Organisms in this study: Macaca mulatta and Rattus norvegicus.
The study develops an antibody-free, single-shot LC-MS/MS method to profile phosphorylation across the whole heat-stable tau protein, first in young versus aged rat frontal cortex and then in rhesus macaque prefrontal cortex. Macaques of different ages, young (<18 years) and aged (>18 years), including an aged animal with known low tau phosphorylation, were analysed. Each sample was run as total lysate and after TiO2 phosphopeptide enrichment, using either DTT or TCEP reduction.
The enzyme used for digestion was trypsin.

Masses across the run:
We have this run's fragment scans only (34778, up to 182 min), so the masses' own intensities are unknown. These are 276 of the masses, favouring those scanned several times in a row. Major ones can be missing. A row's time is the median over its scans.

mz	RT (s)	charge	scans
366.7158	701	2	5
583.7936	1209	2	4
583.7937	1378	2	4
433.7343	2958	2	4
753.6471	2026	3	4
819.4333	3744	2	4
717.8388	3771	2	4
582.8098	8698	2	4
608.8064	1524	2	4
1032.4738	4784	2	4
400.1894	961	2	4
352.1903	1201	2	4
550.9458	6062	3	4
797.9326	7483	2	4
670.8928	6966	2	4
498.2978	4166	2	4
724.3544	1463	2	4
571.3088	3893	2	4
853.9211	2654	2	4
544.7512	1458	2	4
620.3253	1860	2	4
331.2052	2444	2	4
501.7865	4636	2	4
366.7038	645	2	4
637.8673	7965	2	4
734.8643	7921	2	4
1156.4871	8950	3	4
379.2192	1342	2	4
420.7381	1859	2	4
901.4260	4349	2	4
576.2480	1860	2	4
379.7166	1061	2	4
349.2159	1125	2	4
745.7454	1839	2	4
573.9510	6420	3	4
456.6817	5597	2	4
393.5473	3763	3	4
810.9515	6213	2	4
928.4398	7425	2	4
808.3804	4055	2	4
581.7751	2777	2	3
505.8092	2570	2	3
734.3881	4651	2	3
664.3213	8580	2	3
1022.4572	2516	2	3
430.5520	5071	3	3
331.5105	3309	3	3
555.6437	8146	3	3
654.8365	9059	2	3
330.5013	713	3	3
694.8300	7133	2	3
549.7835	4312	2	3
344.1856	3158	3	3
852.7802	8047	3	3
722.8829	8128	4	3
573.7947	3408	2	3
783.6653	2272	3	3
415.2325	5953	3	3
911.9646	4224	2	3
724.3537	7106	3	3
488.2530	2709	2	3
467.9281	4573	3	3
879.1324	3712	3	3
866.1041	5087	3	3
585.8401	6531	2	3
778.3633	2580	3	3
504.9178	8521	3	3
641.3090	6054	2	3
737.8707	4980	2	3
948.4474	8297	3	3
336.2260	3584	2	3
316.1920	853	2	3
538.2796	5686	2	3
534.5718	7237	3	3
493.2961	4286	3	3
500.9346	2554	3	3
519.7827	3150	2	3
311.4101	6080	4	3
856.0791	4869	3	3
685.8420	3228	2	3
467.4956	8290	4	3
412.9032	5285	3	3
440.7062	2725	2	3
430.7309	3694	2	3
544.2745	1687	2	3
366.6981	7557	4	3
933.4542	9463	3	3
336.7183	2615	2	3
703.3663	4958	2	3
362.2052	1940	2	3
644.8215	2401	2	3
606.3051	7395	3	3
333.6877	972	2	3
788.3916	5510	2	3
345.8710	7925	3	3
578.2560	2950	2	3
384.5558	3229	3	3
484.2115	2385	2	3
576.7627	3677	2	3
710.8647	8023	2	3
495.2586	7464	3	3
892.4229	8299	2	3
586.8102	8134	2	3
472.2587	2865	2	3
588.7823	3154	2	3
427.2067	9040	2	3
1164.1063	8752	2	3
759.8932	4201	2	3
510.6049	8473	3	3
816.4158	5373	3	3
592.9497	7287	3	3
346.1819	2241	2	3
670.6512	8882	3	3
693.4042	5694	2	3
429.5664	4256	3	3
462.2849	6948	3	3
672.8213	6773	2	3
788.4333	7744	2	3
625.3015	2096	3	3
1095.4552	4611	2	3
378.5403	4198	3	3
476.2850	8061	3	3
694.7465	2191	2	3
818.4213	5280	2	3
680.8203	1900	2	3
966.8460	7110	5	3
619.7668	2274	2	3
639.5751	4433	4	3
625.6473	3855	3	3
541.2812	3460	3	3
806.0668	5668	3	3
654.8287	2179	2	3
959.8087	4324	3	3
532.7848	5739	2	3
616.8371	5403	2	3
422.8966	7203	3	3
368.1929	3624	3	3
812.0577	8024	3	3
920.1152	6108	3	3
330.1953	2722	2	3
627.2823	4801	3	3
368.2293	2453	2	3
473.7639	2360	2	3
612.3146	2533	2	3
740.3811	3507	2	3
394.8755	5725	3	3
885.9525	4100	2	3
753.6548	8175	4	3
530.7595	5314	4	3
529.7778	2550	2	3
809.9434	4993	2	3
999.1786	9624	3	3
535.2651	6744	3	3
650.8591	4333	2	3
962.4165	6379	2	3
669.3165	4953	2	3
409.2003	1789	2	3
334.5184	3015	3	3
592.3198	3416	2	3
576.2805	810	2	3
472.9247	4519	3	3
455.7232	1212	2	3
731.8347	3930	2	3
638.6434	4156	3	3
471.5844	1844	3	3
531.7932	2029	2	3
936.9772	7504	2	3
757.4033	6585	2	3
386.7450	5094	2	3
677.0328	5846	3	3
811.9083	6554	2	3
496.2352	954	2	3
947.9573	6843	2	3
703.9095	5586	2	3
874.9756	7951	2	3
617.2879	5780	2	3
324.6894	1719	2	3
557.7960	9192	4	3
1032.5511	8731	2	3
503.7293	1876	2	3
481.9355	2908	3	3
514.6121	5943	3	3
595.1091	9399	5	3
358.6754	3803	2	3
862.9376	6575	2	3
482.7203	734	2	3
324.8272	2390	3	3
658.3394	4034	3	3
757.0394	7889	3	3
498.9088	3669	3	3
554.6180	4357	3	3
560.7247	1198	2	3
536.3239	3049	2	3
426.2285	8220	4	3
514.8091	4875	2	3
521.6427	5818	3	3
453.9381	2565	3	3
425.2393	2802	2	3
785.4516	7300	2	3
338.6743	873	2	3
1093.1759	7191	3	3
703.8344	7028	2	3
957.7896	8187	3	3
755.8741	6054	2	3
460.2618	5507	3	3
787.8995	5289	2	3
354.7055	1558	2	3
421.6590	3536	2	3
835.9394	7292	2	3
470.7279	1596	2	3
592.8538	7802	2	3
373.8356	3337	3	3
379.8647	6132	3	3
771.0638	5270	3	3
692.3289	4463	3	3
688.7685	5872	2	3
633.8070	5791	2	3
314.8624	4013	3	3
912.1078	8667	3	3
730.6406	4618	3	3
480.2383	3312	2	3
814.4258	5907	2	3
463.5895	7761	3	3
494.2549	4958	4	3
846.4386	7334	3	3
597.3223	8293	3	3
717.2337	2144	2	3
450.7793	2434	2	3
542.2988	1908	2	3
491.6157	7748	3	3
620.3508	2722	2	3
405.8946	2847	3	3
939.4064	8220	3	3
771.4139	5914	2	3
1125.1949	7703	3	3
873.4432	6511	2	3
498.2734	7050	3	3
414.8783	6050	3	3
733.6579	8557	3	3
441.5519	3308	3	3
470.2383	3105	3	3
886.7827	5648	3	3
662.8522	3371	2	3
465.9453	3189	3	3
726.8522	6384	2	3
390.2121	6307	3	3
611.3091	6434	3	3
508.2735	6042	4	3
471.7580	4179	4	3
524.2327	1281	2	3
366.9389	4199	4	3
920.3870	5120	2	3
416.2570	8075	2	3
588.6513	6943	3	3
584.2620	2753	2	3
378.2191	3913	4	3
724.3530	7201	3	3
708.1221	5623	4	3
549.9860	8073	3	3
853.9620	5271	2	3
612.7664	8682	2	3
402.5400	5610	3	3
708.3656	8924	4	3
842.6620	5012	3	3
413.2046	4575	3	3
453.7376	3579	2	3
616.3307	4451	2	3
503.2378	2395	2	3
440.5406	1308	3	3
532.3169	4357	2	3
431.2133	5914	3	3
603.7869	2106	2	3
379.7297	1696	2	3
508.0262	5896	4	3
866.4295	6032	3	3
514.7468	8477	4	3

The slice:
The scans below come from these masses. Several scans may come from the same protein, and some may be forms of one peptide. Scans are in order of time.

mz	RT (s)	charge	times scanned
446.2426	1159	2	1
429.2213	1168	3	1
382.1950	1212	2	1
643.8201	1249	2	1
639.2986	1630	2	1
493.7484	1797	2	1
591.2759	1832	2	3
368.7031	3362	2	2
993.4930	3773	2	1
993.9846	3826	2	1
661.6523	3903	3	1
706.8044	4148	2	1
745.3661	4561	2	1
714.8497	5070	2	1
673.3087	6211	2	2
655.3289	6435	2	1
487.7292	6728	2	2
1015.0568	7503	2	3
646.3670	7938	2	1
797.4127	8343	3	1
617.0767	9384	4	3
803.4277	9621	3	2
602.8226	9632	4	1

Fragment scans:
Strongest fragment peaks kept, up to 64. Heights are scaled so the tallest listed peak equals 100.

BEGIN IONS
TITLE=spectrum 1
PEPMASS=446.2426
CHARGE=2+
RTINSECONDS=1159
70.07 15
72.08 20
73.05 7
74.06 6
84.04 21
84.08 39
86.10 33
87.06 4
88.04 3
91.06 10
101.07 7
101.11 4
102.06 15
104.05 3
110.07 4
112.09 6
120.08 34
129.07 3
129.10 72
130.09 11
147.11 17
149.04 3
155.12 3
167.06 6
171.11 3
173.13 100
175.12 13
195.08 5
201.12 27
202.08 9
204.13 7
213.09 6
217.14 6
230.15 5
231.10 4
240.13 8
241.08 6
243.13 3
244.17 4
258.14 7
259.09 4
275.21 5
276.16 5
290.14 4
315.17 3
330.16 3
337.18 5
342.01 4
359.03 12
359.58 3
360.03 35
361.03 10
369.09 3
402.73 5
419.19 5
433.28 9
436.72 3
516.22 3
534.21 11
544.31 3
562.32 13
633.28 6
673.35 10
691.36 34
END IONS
Peptide call: SLEEGTKK [high, 99%]
Fragment ions:
- Imm-T, 74.06
- Imm-E-H2O, 84.04
- Imm-K-NH3, 84.08
- Imm-L/I, 86.10
- Imm-K, 101.11
- Imm-E, 102.06
- y1-H2O, 129.10
- y1-NH3, 130.09
- y1, 147.11
- a2, 173.13
- b2, 201.12
- y2, 275.21
- b3, 330.16
- y6-H2O²⁺, 337.18
- y7²⁺, 402.73
- y4, 433.28
- b5, 516.22
- y5-H2O, 544.31
- y5, 562.32
- y6-H2O, 673.35
- y6, 691.36

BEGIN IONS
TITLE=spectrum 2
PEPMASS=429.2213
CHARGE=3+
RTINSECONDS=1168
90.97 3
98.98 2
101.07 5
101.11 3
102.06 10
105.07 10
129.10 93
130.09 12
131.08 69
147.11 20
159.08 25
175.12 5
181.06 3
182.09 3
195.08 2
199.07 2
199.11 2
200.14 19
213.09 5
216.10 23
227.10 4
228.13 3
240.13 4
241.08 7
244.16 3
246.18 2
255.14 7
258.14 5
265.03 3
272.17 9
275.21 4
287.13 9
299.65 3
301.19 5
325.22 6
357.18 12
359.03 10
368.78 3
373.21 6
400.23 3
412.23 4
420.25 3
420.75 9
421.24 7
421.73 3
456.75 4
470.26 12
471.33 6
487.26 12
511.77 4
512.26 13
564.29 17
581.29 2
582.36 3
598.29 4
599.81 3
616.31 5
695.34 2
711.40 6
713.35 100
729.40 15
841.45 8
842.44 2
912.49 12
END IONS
Peptide call: SASQAKPESQPR [high, 99%]
Fragment ions:
- Imm-Q, 101.07
- Imm-K, 101.11
- Imm-E, 102.06
- a2, 131.08
- b2, 159.08
- y1, 175.12
- int PE-CO, 199.11
- int AK, 200.14
- int SQ, 216.10
- int PE, 227.10
- y2-NH3, 255.14
- y2, 272.17
- int ASQ, 287.13
- y5-H2O²⁺, 299.65
- y6²⁺, 357.18
- y3, 400.23
- y8²⁺, 456.75
- y4, 487.26
- y9-H2O²⁺, 511.77
- y9-NH3²⁺, 512.26
- y10²⁺, 564.29
- y5-H2O, 598.29
- y11²⁺, 599.81
- y5, 616.31
- y6-H2O, 695.34
- y6, 713.35
- y7, 841.45
- y8, 912.49

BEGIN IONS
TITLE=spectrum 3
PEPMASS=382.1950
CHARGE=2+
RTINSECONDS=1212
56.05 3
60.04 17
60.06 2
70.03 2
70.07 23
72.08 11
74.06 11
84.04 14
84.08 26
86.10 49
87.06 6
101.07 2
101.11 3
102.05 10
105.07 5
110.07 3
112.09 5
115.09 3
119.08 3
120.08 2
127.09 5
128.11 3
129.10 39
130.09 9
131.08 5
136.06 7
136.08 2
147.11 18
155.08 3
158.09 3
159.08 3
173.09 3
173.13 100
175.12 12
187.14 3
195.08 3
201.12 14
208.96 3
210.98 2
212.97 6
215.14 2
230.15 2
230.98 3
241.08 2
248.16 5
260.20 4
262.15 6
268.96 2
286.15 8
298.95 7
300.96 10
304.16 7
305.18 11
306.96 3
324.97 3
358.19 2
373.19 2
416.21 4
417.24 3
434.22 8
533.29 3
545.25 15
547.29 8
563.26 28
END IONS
Compared with scan 1, the neutral mass is about 128.10 Da lighter. Shared peaks include that scan's b2 and y1. Moved by the same mass: that scan's y4 to 305.18 (y3 here), y5 to 434.22 (y4 here), y6 to 563.26 (y5 here).
Peptide call: SLEEGTK [high, 99%]
Fragment ions:
- a1, 60.04
- Imm-T, 74.06
- Imm-E-H2O, 84.04
- Imm-K-NH3, 84.08
- Imm-L/I, 86.10
- Imm-K, 101.11
- Imm-E, 102.05
- y1-H2O, 129.10
- y1-NH3, 130.09
- int GT-CO, 131.08
- y1, 147.11
- int GT, 159.08
- a2, 173.13
- b2, 201.12
- y2-H2O, 230.15
- y2, 248.16
- y3, 305.18
- prec-H2O²⁺, 373.19
- y4-H2O, 416.21
- y4, 434.22
- y5-H2O, 545.25
- y5, 563.26

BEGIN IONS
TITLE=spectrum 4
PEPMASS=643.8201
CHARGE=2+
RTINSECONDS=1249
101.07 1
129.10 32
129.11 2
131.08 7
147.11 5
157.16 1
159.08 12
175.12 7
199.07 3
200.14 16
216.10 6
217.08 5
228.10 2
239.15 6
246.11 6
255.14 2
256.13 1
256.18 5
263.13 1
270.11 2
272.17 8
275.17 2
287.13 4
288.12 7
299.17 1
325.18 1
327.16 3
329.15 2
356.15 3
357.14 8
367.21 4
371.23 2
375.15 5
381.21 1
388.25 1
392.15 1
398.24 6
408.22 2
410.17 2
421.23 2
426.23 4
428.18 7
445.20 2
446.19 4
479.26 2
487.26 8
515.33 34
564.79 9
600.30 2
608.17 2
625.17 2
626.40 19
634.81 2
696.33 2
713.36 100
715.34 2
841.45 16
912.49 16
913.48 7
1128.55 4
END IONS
Against scan 2, the neutral mass is about 0.98 Da heavier. Recurring here: scan 2's b2, y1, y2, y4, y6, y7 and y8. Shifted by that mass, divided by the ion's charge: scan 2's y10²⁺ to 564.79, y11²⁺ to 600.30.
Peptide call: SASQ[Deamidated]AKPESQPR [high, 99%]
Fragment ions:
- Imm-Q, 101.07
- a2, 131.08
- b2, 159.08
- y1, 175.12
- int SQ[Deamidated]-H2O, 199.07
- int AK, 200.14
- int SQ, 216.10
- int SQ[Deamidated], 217.08
- b3-H2O, 228.10
- b3, 246.11
- y2-NH3, 255.14
- int ASQ[Deamidated]-H2O, 270.11
- y2, 272.17
- int ASQ[Deamidated], 288.12
- b7-H2O²⁺, 327.16
- b4-H2O, 357.14
- b4, 375.15
- y7²⁺, 421.23
- int Q[Deamidated]AKP, 426.23
- b5-H2O, 428.18
- b5, 446.19
- y4, 487.26
- y10²⁺, 564.79
- y11²⁺, 600.30
- prec-H2O²⁺, 634.81
- y6-NH3, 696.33
- y6, 713.36
- y7, 841.45
- y8, 912.49
- y10, 1128.55

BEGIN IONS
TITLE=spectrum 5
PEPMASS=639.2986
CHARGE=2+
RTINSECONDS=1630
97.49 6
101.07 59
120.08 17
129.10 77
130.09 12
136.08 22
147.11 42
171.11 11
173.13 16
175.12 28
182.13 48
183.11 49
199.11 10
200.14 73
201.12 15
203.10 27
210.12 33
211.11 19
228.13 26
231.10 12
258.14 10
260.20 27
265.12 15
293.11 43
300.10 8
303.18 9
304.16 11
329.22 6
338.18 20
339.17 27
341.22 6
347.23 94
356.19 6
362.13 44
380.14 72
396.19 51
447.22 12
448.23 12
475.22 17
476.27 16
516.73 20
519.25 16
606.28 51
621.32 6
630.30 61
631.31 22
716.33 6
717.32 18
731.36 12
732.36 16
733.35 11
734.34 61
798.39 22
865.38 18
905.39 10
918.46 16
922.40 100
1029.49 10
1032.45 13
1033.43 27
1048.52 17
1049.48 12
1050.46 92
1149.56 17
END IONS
Peptide call: QVQGMQSSQQ[Deamidated]R [low, 55%]; QVQGMQSSQ[Deamidated]QR [low, 45%]
Fragment ions for the leading candidate:
- a1, 101.07
- y1, 175.12
- a2, 200.14
- b2-H2O, 210.12
- b2-NH3, 211.11
- b2, 228.13
- y2, 304.16
- b3-H2O, 338.18
- b3-NH3, 339.17
- b3, 356.19
- b4-NH3, 396.19
- y9-H2O²⁺, 516.73
- y4, 519.25
- y5, 606.28
- prec-H2O²⁺, 630.30
- y6-H2O, 716.33
- y6-NH3, 717.32
- y6, 734.34
- y7, 865.38
- y8, 922.40
- y9-H2O, 1032.45
- y9-NH3, 1033.43
- y9, 1050.46

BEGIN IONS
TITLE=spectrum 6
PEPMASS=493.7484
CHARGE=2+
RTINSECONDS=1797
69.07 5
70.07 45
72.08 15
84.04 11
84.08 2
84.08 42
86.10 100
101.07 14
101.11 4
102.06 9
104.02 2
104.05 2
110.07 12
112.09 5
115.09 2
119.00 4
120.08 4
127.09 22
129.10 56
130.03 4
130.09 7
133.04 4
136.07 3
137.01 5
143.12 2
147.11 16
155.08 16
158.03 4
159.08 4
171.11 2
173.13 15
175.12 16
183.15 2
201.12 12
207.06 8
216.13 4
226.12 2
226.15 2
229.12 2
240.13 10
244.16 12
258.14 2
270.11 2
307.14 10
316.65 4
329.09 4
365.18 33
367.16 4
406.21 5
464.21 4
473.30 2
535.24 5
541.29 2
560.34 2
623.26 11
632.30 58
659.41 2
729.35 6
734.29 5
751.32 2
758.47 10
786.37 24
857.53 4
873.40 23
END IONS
Peptide call: ISGPPASSDR [high, 99%]
Fragment ions:
- Imm-P, 70.07
- Imm-L/I, 86.10
- Imm-R-NH3, 112.09
- int GP-CO, 127.09
- int GP, 155.08
- int AS, 159.08
- a2, 173.13
- y1, 175.12
- b2, 201.12
- b3-H2O, 240.13
- b3, 258.14
- y6²⁺, 316.65
- y7²⁺, 365.18
- y4, 464.21
- y5, 535.24
- y6, 632.30
- y7, 729.35
- y8, 786.37
- y9, 873.40

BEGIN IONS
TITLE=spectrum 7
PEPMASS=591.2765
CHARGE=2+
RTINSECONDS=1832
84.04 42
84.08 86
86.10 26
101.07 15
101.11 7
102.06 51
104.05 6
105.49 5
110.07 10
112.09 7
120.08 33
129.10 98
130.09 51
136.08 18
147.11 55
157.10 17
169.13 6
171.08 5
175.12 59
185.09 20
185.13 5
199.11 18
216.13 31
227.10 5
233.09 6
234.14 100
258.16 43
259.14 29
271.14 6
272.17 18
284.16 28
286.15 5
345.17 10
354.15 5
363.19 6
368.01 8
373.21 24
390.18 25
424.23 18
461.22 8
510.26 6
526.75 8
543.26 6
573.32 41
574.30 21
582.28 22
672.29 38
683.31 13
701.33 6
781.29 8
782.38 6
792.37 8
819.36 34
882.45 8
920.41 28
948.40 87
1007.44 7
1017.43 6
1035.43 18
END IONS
Peptide call: EREQEFQ[Deamidated]SK [high, 99%]
Fragment ions:
- Imm-E-H2O, 84.04
- Imm-K-NH3, 84.08
- Imm-Q, 101.07
- Imm-K, 101.11
- a1, 102.06
- Imm-R-NH3, 112.09
- Imm-F, 120.08
- y1-H2O, 129.10
- y1-NH3, 130.09
- y1, 147.11
- y2-H2O, 216.13
- y2, 234.14
- a2, 258.16
- b2, 286.15
- y3-H2O, 345.17
- y3, 363.19
- y4, 510.26
- y8²⁺, 526.75
- b4, 543.26
- prec-H2O²⁺, 582.28
- b5, 672.29
- b6, 819.36
- a7, 920.41
- b7, 948.40
- a8, 1007.44
- b8-H2O, 1017.43
- b8, 1035.43

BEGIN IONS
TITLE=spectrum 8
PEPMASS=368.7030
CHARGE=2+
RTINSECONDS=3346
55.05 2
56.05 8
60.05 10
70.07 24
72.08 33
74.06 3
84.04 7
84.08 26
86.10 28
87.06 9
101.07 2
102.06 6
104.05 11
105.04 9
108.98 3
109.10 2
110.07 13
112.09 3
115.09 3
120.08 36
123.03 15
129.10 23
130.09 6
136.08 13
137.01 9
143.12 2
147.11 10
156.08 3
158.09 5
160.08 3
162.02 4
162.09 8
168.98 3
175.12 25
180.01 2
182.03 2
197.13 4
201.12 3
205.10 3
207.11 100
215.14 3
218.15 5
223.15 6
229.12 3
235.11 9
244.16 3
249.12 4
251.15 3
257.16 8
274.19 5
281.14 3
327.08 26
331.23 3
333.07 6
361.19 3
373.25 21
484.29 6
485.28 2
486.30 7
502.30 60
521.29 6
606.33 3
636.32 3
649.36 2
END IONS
Peptide call: SFNGAIK [fairly high, 95%]
Fragment ions:
- a1, 60.05
- Imm-K-NH3, 84.08
- Imm-L/I, 86.10
- Imm-N, 87.06
- Imm-F, 120.08
- y1-H2O, 129.10
- y1-NH3, 130.09
- y1, 147.11
- a2, 207.11
- b2, 235.11
- y3, 331.23
- y5, 502.30
- y6, 649.36

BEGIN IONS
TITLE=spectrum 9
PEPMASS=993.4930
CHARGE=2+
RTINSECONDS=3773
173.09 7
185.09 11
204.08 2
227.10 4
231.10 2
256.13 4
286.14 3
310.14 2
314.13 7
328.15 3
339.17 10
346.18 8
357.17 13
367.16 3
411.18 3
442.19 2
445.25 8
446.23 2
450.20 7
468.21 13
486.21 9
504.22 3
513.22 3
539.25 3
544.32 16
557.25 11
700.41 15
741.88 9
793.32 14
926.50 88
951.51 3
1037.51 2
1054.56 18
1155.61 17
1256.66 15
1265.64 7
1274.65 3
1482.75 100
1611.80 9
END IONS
Peptide call: ATTTEPETTQPEGVVVNGR [high, 99%]
Fragment ions:
- b2, 173.09
- int EP, 227.10
- int TE, 231.10
- b3-H2O, 256.13
- int EGV, 286.14
- int TEP-H2O, 310.14
- int TEP, 328.15
- y3, 346.18
- b4-H2O, 357.17
- y4, 445.25
- b5-H2O, 486.21
- y5, 544.32
- int PETTQ, 557.25
- y7, 700.41
- y14²⁺, 741.88
- y9, 926.50
- y10, 1054.56
- y11, 1155.61
- y12, 1256.66
- y14, 1482.75
- y15, 1611.80

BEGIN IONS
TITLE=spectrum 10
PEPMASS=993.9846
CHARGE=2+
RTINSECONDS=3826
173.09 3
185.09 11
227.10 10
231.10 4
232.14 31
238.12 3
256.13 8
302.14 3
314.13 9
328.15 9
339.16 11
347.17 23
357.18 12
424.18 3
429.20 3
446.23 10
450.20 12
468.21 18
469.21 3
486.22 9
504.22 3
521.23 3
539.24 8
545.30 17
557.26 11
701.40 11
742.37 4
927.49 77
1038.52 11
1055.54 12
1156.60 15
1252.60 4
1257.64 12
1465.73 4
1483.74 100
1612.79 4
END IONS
Against scan 9, the neutral mass is about 0.98 Da heavier. Recurring here: that scan's b2. Shifted by that mass: that scan's y3 to 347.17, y4 to 446.23, y5 to 545.30, y7 to 701.40, y9 to 927.49.
Peptide call: ATTTEPETTQPEGVVVN[Deamidated]GR [high, 99%]
Fragment ions:
- b2, 173.09
- int EP, 227.10
- int TE, 231.10
- y2, 232.14
- b3-H2O, 256.13
- int TEP, 328.15
- y3, 347.17
- b4-H2O, 357.18
- int TTEP, 429.20
- y4, 446.23
- b5-H2O, 486.22
- b5, 504.22
- y5, 545.30
- int PETTQ, 557.26
- y7, 701.40
- y14²⁺, 742.37
- y9, 927.49
- y10-NH3, 1038.52
- y10, 1055.54
- y11, 1156.60
- y12, 1257.64
- y14-H2O, 1465.73
- y14, 1483.74
- y15, 1612.79

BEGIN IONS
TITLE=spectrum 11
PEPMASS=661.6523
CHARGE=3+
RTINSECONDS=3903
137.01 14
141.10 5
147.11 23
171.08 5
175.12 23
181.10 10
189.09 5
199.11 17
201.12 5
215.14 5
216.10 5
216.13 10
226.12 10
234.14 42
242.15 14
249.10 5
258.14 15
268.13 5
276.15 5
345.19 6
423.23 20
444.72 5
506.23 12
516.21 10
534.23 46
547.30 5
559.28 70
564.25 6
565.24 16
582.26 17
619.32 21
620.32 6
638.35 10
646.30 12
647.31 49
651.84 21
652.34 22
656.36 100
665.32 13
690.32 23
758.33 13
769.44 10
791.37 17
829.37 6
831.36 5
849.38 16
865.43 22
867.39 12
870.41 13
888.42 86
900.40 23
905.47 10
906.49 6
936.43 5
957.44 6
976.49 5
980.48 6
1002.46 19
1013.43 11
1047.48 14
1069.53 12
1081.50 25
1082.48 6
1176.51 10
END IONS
Peptide call: no reliable match
Part of the spectrum fits: ERLDEDAAFEK (2+, m/z 661.82): y1 147.11, y2 276.15, y3 423.23, b6 758.33, b7 829.37, b9 1047.48, b10 1176.51

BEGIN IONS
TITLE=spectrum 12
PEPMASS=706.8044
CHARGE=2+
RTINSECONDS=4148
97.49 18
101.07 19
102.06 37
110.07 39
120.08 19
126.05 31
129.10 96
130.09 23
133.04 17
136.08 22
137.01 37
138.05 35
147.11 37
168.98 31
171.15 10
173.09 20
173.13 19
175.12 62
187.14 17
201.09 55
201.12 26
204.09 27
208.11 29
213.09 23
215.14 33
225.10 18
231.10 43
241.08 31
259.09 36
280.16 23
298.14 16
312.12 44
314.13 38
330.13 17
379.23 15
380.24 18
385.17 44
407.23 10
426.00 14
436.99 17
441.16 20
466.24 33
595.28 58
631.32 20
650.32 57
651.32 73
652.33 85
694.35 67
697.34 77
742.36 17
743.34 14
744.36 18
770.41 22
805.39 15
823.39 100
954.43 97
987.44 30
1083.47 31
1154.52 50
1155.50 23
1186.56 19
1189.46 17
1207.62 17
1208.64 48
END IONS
Peptide call: EEAQ[Deamidated]MEVEQYR [high, 99%]
Fragment ions:
- Imm-Q, 101.07
- a1, 102.06
- Imm-Y, 136.08
- y1, 175.12
- a2, 231.10
- b2-H2O, 241.08
- b2, 259.09
- b3-H2O, 312.12
- b3, 330.13
- b4-H2O, 441.16
- y3, 466.24
- y4, 595.28
- y5, 694.35
- y6-H2O, 805.39
- y6, 823.39
- y7, 954.43
- y8, 1083.47
- y9, 1154.52

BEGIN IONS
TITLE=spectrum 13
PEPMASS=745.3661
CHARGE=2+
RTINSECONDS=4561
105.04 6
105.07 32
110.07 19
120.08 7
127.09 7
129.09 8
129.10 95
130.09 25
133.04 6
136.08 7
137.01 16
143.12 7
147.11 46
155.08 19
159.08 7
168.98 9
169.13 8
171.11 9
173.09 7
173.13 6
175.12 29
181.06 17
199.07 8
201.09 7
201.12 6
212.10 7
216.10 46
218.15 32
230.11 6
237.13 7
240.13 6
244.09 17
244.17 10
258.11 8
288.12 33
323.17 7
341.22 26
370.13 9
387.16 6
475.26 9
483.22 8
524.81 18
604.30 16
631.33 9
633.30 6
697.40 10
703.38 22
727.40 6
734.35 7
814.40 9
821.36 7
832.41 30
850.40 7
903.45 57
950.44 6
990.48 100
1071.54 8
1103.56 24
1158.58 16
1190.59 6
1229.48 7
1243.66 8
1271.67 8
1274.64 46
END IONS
Peptide call: SQGNLSAEVEQATR [high, 99%]
Fragment ions:
- y1, 175.12
- b2-NH3, 199.07
- b2, 216.10
- int SAE, 288.12
- b4-NH3, 370.13
- b4, 387.16
- y4, 475.26
- b5-NH3, 483.22
- y5, 604.30
- y6, 703.38
- y7-H2O, 814.40
- y7, 832.41
- y8, 903.45
- y9, 990.48
- y10, 1103.56
- y12, 1274.64

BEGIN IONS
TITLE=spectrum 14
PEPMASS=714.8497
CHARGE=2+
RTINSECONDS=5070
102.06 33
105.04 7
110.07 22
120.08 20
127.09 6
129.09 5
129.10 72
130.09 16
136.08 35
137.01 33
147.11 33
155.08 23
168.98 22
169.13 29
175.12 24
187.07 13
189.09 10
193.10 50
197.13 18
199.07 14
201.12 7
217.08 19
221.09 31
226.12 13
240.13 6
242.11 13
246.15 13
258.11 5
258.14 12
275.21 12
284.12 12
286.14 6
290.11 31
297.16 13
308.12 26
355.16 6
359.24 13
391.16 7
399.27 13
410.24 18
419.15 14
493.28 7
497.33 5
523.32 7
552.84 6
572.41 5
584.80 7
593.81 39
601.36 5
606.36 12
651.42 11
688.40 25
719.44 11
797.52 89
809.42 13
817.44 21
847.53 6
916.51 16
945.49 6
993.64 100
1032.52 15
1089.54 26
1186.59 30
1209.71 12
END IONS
Peptide call: [Acetyl]-AEPGSQESEILAR [high, 99%]
Fragment ions:
- Imm-E, 102.06
- y1, 175.12
- y2, 246.15
- y3, 359.24
- y11-H2O²⁺, 584.80
- y11²⁺, 593.81
- y5, 601.36
- y6, 688.40
- y7, 817.44
- y8, 945.49
- y9, 1032.52
- y10, 1089.54
- y11, 1186.59

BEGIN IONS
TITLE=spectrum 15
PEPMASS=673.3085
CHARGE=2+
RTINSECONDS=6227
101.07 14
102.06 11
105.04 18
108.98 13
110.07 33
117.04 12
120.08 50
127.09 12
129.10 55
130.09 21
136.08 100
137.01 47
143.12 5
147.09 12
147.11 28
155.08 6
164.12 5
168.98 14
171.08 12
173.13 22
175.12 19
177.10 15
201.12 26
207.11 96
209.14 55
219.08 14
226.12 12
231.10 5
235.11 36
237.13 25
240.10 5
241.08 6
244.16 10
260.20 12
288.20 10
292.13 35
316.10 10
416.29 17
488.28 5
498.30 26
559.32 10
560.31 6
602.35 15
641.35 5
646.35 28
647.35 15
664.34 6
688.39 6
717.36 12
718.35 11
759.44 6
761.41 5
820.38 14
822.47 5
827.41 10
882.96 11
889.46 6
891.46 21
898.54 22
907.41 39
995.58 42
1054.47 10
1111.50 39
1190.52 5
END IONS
Peptide call: AYGFSCDGEGVLK [high, 99%]
Fragment ions:
- Imm-E, 102.06
- Imm-F, 120.08
- y1-H2O, 129.10
- y1-NH3, 130.09
- Imm-Y, 136.08
- y1, 147.11
- a2, 207.11
- b2, 235.11
- y2, 260.20
- b3, 292.13
- y4, 416.29
- y6, 602.35
- y8, 820.38
- y9, 907.41
- y10, 1054.47
- y11, 1111.50

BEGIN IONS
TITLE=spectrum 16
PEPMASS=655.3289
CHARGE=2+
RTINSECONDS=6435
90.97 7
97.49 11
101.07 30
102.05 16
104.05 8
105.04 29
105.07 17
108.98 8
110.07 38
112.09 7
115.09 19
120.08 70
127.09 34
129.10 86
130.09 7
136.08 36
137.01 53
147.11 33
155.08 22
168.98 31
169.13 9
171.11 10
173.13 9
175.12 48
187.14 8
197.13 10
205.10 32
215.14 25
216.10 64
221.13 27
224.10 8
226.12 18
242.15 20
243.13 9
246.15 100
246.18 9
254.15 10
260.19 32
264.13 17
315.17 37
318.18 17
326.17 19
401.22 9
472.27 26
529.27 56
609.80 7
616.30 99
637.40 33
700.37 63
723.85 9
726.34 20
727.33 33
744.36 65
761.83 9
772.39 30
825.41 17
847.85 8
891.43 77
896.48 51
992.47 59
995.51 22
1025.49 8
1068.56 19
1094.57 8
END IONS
Peptide call: FGLTFQSPADAR [high, 99%]
Fragment ions:
- Imm-Q, 101.07
- Imm-R-NH3, 112.09
- Imm-F, 120.08
- y1, 175.12
- b2, 205.10
- y2, 246.15
- b3, 318.18
- b4-H2O, 401.22
- y5, 529.27
- y6, 616.30
- y7-NH3, 727.33
- y7, 744.36
- y8, 891.43
- y9, 992.47

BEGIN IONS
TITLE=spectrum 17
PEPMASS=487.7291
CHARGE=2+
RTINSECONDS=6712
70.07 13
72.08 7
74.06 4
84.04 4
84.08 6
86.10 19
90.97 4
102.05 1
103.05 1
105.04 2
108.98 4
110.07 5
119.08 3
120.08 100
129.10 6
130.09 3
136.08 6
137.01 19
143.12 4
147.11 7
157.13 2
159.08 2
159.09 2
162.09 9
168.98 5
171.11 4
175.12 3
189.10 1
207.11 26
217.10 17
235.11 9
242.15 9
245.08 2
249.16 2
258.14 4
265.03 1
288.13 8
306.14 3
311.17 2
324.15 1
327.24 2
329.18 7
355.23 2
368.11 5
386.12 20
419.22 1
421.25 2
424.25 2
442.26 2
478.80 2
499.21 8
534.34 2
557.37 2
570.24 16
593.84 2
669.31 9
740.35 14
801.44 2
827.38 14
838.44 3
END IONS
Peptide call: no confident match

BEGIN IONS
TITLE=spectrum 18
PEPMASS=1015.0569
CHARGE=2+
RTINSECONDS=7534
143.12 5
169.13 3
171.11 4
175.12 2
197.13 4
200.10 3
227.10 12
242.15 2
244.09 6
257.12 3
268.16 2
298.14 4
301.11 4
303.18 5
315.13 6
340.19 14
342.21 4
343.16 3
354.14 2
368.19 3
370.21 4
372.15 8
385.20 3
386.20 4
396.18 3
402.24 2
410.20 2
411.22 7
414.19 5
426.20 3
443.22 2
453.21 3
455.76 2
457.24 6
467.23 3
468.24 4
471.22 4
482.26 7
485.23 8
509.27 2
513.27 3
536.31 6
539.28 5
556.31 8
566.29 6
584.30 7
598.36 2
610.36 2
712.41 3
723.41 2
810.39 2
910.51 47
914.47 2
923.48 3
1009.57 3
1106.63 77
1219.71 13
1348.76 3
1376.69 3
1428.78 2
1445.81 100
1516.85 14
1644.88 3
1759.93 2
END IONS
Peptide call: GIVN[Deamidated]GAAPELPVPTGGPVVGAR [high, 99%]
Fragment ions:
- a2, 143.12
- int PV-CO, 169.13
- b2, 171.11
- y1, 175.12
- int PV, 197.13
- int GAA, 200.10
- int PE, 227.10
- int N[Deamidated]GA, 244.09
- int APE, 298.14
- y3, 303.18
- int N[Deamidated]GAA, 315.13
- int PEL, 340.19
- int VN[Deamidated]GA, 343.16
- b4, 385.20
- y4, 402.24
- int PTGGP, 410.20
- int APEL, 411.22
- int PVPTGG, 509.27
- b6, 513.27
- int PELPV, 536.31
- a7, 556.31
- b7-H2O, 566.29
- b7, 584.30
- y6, 598.36
- y13²⁺, 610.36
- y8, 712.41
- y15²⁺, 723.41
- b9, 810.39
- y10, 910.51
- b10, 923.48
- y11, 1009.57
- y12, 1106.63
- y13, 1219.71
- y14, 1348.76
- y15-NH3, 1428.78
- y15, 1445.81
- y16, 1516.85
- y18, 1644.88
- y19, 1759.93

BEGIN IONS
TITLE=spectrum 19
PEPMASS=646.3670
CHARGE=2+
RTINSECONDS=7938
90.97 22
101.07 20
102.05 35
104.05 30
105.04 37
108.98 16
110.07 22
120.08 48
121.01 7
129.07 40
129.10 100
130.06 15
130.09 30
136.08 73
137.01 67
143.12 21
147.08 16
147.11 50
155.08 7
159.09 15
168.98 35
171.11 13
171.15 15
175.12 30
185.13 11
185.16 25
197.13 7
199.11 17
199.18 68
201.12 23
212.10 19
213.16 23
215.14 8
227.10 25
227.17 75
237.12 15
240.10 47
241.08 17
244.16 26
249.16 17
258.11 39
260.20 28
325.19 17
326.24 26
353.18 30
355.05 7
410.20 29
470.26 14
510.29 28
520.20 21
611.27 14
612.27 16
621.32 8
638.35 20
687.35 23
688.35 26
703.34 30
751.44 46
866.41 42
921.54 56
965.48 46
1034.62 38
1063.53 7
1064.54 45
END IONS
Peptide call: EQLGLLQSYLK [high, 99%]
Fragment ions:
- Imm-Q, 101.07
- a1, 102.05
- y1-H2O, 129.10
- y1-NH3, 130.09
- Imm-Y, 136.08
- y1, 147.11
- b2-H2O, 240.10
- b2-NH3, 241.08
- b2, 258.11
- y2, 260.20
- b3-H2O, 353.18
- b4-H2O, 410.20
- y4, 510.29
- y5-NH3, 621.32
- y5, 638.35
- y6, 751.44
- y8, 921.54
- y9, 1034.62

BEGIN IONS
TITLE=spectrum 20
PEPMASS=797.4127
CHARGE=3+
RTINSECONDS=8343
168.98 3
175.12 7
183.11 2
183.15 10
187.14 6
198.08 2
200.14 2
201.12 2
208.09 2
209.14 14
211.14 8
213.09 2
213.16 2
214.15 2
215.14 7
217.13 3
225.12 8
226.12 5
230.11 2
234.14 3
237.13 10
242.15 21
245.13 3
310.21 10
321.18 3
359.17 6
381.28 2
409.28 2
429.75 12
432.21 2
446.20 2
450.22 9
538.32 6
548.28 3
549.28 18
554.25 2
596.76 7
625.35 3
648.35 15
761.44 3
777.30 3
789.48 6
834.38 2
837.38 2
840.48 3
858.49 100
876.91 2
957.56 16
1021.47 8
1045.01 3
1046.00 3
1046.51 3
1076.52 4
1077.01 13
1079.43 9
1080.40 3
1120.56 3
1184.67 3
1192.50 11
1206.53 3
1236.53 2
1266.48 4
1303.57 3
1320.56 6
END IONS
Peptide call: LQPFNSSEDSTNLVPLVVESSK [fairly high, 90%]
Fragment ions:
- int PL-CO, 183.15
- int PL, 211.14
- int LV, 213.16
- a2, 214.15
- int PF-CO, 217.13
- b2-NH3, 225.12
- int QP, 226.12
- y2, 234.14
- b2, 242.15
- int PF, 245.13
- int LVP, 310.21
- y3, 321.18
- int PFN, 359.17
- int VPLV, 409.28
- y8²⁺, 429.75
- y4-H2O, 432.21
- int PFNS, 446.20
- y4, 450.22
- int PLVVE, 538.32
- y5, 549.28
- y6, 648.35
- y7, 761.44
- y8-H2O, 840.48
- y8, 858.49
- y9, 957.56
- b12, 1320.56

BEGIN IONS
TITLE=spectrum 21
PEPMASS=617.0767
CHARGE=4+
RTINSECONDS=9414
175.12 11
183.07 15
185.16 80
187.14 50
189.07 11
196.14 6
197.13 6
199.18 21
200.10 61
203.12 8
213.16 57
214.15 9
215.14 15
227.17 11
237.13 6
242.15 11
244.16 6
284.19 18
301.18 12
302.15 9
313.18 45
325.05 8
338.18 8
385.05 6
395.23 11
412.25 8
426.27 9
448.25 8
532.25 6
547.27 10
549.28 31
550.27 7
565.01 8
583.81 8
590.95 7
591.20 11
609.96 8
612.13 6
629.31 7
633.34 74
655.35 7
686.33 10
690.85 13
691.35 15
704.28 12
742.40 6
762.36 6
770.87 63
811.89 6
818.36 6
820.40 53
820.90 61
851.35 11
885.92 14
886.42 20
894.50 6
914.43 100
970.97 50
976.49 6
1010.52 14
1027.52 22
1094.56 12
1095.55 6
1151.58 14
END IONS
Peptide call: VLAQLLGMVC[Carbamidomethyl]DVRPQVHPNYR [high, 99%]
Fragment ions:
- y1, 175.12
- a2, 185.16
- int GM, 189.07
- int LL-CO, 199.18
- int AQ, 200.10
- b2, 213.16
- int QL-CO, 214.15
- int LL, 227.17
- int VH, 237.13
- int QL, 242.15
- b3, 284.19
- int LGM, 302.15
- int LAQ, 313.18
- y2, 338.18
- b4, 412.25
- int LAQL, 426.27
- y4-NH3, 532.25
- y13³⁺, 547.27
- y4, 549.28
- y9²⁺, 583.81
- y14³⁺, 590.95
- y15³⁺, 609.96
- y10²⁺, 633.34
- y5, 686.33
- y11²⁺, 690.85
- y11²⁺ isotope, 691.35
- y12-NH3²⁺, 762.36
- y12²⁺, 770.87
- y13-NH3²⁺, 811.89
- y13²⁺, 820.40
- y13²⁺ isotope, 820.90
- y14²⁺, 885.92
- y14²⁺ isotope, 886.42
- y15²⁺, 914.43
- y16²⁺, 970.97
- y8, 1010.52
- y17²⁺, 1027.52

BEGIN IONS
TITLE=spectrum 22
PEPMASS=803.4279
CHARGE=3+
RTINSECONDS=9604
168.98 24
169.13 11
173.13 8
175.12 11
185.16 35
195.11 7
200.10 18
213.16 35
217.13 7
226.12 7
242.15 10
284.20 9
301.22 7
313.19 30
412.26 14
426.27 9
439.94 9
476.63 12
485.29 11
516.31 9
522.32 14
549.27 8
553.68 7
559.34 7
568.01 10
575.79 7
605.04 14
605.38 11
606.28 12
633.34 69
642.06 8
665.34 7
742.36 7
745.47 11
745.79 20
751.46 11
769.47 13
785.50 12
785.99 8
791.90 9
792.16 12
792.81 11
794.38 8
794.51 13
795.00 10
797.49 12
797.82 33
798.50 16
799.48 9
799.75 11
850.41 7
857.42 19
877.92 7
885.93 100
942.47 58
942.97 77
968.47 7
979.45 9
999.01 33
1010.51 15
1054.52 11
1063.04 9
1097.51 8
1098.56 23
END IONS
Against scan 21, this peptide measures about 57.02 Da lighter. Recurring here: that scan's b2, b3, b4, y1, y4, y8 and y10²⁺. Shifted by that mass, divided by the ion's charge: that scan's y12²⁺ to 742.36, y13²⁺ to 791.90, y14²⁺ to 857.42, y15²⁺ to 885.93, y16²⁺ to 942.47.
Peptide call: VLAQLLGMVCDVRPQVHPNYR [high, 99%]
Fragment ions:
- y1, 175.12
- a2, 185.16
- int AQ, 200.10
- b2, 213.16
- int PQ, 226.12
- int QL, 242.15
- b3, 284.20
- int LAQ, 313.19
- b4, 412.26
- int LAQL, 426.27
- y4, 549.27
- y10²⁺, 633.34
- y12²⁺, 742.36
- y13²⁺, 791.90
- y14²⁺, 857.42
- y15²⁺, 885.93
- y16²⁺, 942.47
- y16²⁺ isotope, 942.97
- y17²⁺, 999.01
- y8, 1010.51
- y18-NH3²⁺, 1054.52
- y18²⁺, 1063.04
- y19²⁺, 1098.56

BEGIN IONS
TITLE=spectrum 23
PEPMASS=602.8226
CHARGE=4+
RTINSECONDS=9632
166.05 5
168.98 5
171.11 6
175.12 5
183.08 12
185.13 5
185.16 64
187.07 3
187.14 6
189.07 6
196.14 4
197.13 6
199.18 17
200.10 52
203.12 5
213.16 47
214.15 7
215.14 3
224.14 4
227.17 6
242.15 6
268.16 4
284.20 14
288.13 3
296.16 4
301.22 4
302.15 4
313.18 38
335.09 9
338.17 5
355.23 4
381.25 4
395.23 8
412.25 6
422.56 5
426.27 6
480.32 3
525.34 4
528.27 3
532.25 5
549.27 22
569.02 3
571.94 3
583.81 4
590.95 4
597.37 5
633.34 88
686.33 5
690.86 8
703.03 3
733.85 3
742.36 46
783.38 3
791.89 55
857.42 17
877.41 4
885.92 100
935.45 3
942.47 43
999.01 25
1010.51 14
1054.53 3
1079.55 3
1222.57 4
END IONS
Same neutral mass as scan 22, at another charge and at about the same time. Recurring here: scan 22's y8, y10²⁺, y12²⁺, y13²⁺, y14²⁺, y15²⁺, y16²⁺ and y17²⁺.
Peptide call: VLAQLLGMVCDVRPQVHPNYR [high, 99%]
Fragment ions:
- int LG, 171.11
- y1, 175.12
- int LA, 185.13
- a2, 185.16
- int GM, 189.07
- int LL-CO, 199.18
- int AQ, 200.10
- b2, 213.16
- int QL-CO, 214.15
- int LL, 227.17
- int QL, 242.15
- b3, 284.20
- int GMV, 288.13
- int LGM, 302.15
- int LAQ, 313.18
- int QLL, 355.23
- b4-NH3, 395.23
- b4, 412.25
- y10³⁺, 422.56
- int LAQL, 426.27
- b5, 525.34
- y13³⁺, 528.27
- y4-NH3, 532.25
- y4, 549.27
- y14³⁺, 571.94
- y9²⁺, 583.81
- y15³⁺, 590.95
- y10²⁺, 633.34
- y5, 686.33
- y11²⁺, 690.86
- y12-NH3²⁺, 733.85
- y12²⁺, 742.36
- y13-NH3²⁺, 783.38
- y13²⁺, 791.89
- y14²⁺, 857.42
- y15-NH3²⁺, 877.41
- y15²⁺, 885.92
- y16²⁺, 942.47
- y17²⁺, 999.01
- y8, 1010.51
- y18-NH3²⁺, 1054.53

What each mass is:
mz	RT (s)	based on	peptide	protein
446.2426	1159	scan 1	SLEEGTKK	ADD2
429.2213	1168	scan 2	SASQAKPESQPR	TCEAL5
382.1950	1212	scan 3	SLEEGTK	ADD2
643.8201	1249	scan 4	SASQ[Deamidated]AKPESQPR	TCEAL5
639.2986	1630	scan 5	QVQGMQSSQQ[Deamidated]R (site uncertain)	ATP6V1G2
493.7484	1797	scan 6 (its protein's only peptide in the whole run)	ISGPPASSDR	SHF (rests on one peptide)
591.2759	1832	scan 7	EREQEFQ[Deamidated]SK	ATP6V1G2
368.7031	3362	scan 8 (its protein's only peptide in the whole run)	SFNGAIK	Fignl1 (rests on one peptide)
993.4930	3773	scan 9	ATTTEPETTQPEGVVVNGR	ADD2
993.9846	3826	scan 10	ATTTEPETTQPEGVVVN[Deamidated]GR	ADD2
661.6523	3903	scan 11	unlabelled	-
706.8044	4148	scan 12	EEAQ[Deamidated]MEVEQYR	ATP6V1G2
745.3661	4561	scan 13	SQGNLSAEVEQATR	ATP6V1G2
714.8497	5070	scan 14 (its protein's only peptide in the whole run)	[Acetyl]-AEPGSQESEILAR	MPST (rests on one peptide)
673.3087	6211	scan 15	AYGFSCDGEGVLK	Atn1
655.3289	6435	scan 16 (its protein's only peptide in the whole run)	FGLTFQSPADAR	Spred2 (rests on one peptide)
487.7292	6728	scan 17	unlabelled	-
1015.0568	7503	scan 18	GIVN[Deamidated]GAAPELPVPTGGPVVGAR	ATP6V1B2
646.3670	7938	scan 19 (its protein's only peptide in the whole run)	EQLGLLQSYLK	CGREF1 (rests on one peptide)
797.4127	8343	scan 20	LQPFNSSEDSTNLVPLVVESSK	FAM169A
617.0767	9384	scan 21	VLAQLLGMVC[Carbamidomethyl]DVRPQVHPNYR	ATP6V1G2
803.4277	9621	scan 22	VLAQLLGMVCDVRPQVHPNYR	ATP6V1G2
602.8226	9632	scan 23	VLAQLLGMVCDVRPQVHPNYR	ATP6V1G2

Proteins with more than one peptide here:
- Scans 1, 3, 9 and 10: 3 peptides of Adducin 2 (ADD2, F7CGX1). These scans cover residues 621-628 and 634-652 of its 726 residues.
- Scans 5, 7, 12, 13, 21, 22 and 23: 5 peptides of V-type proton ATPase subunit G 2 (ATP6V1G2, Q5TM18). These scans cover residues 38-48, 50-58, 65-78, 80-90 and 95-115 of its 118 residues.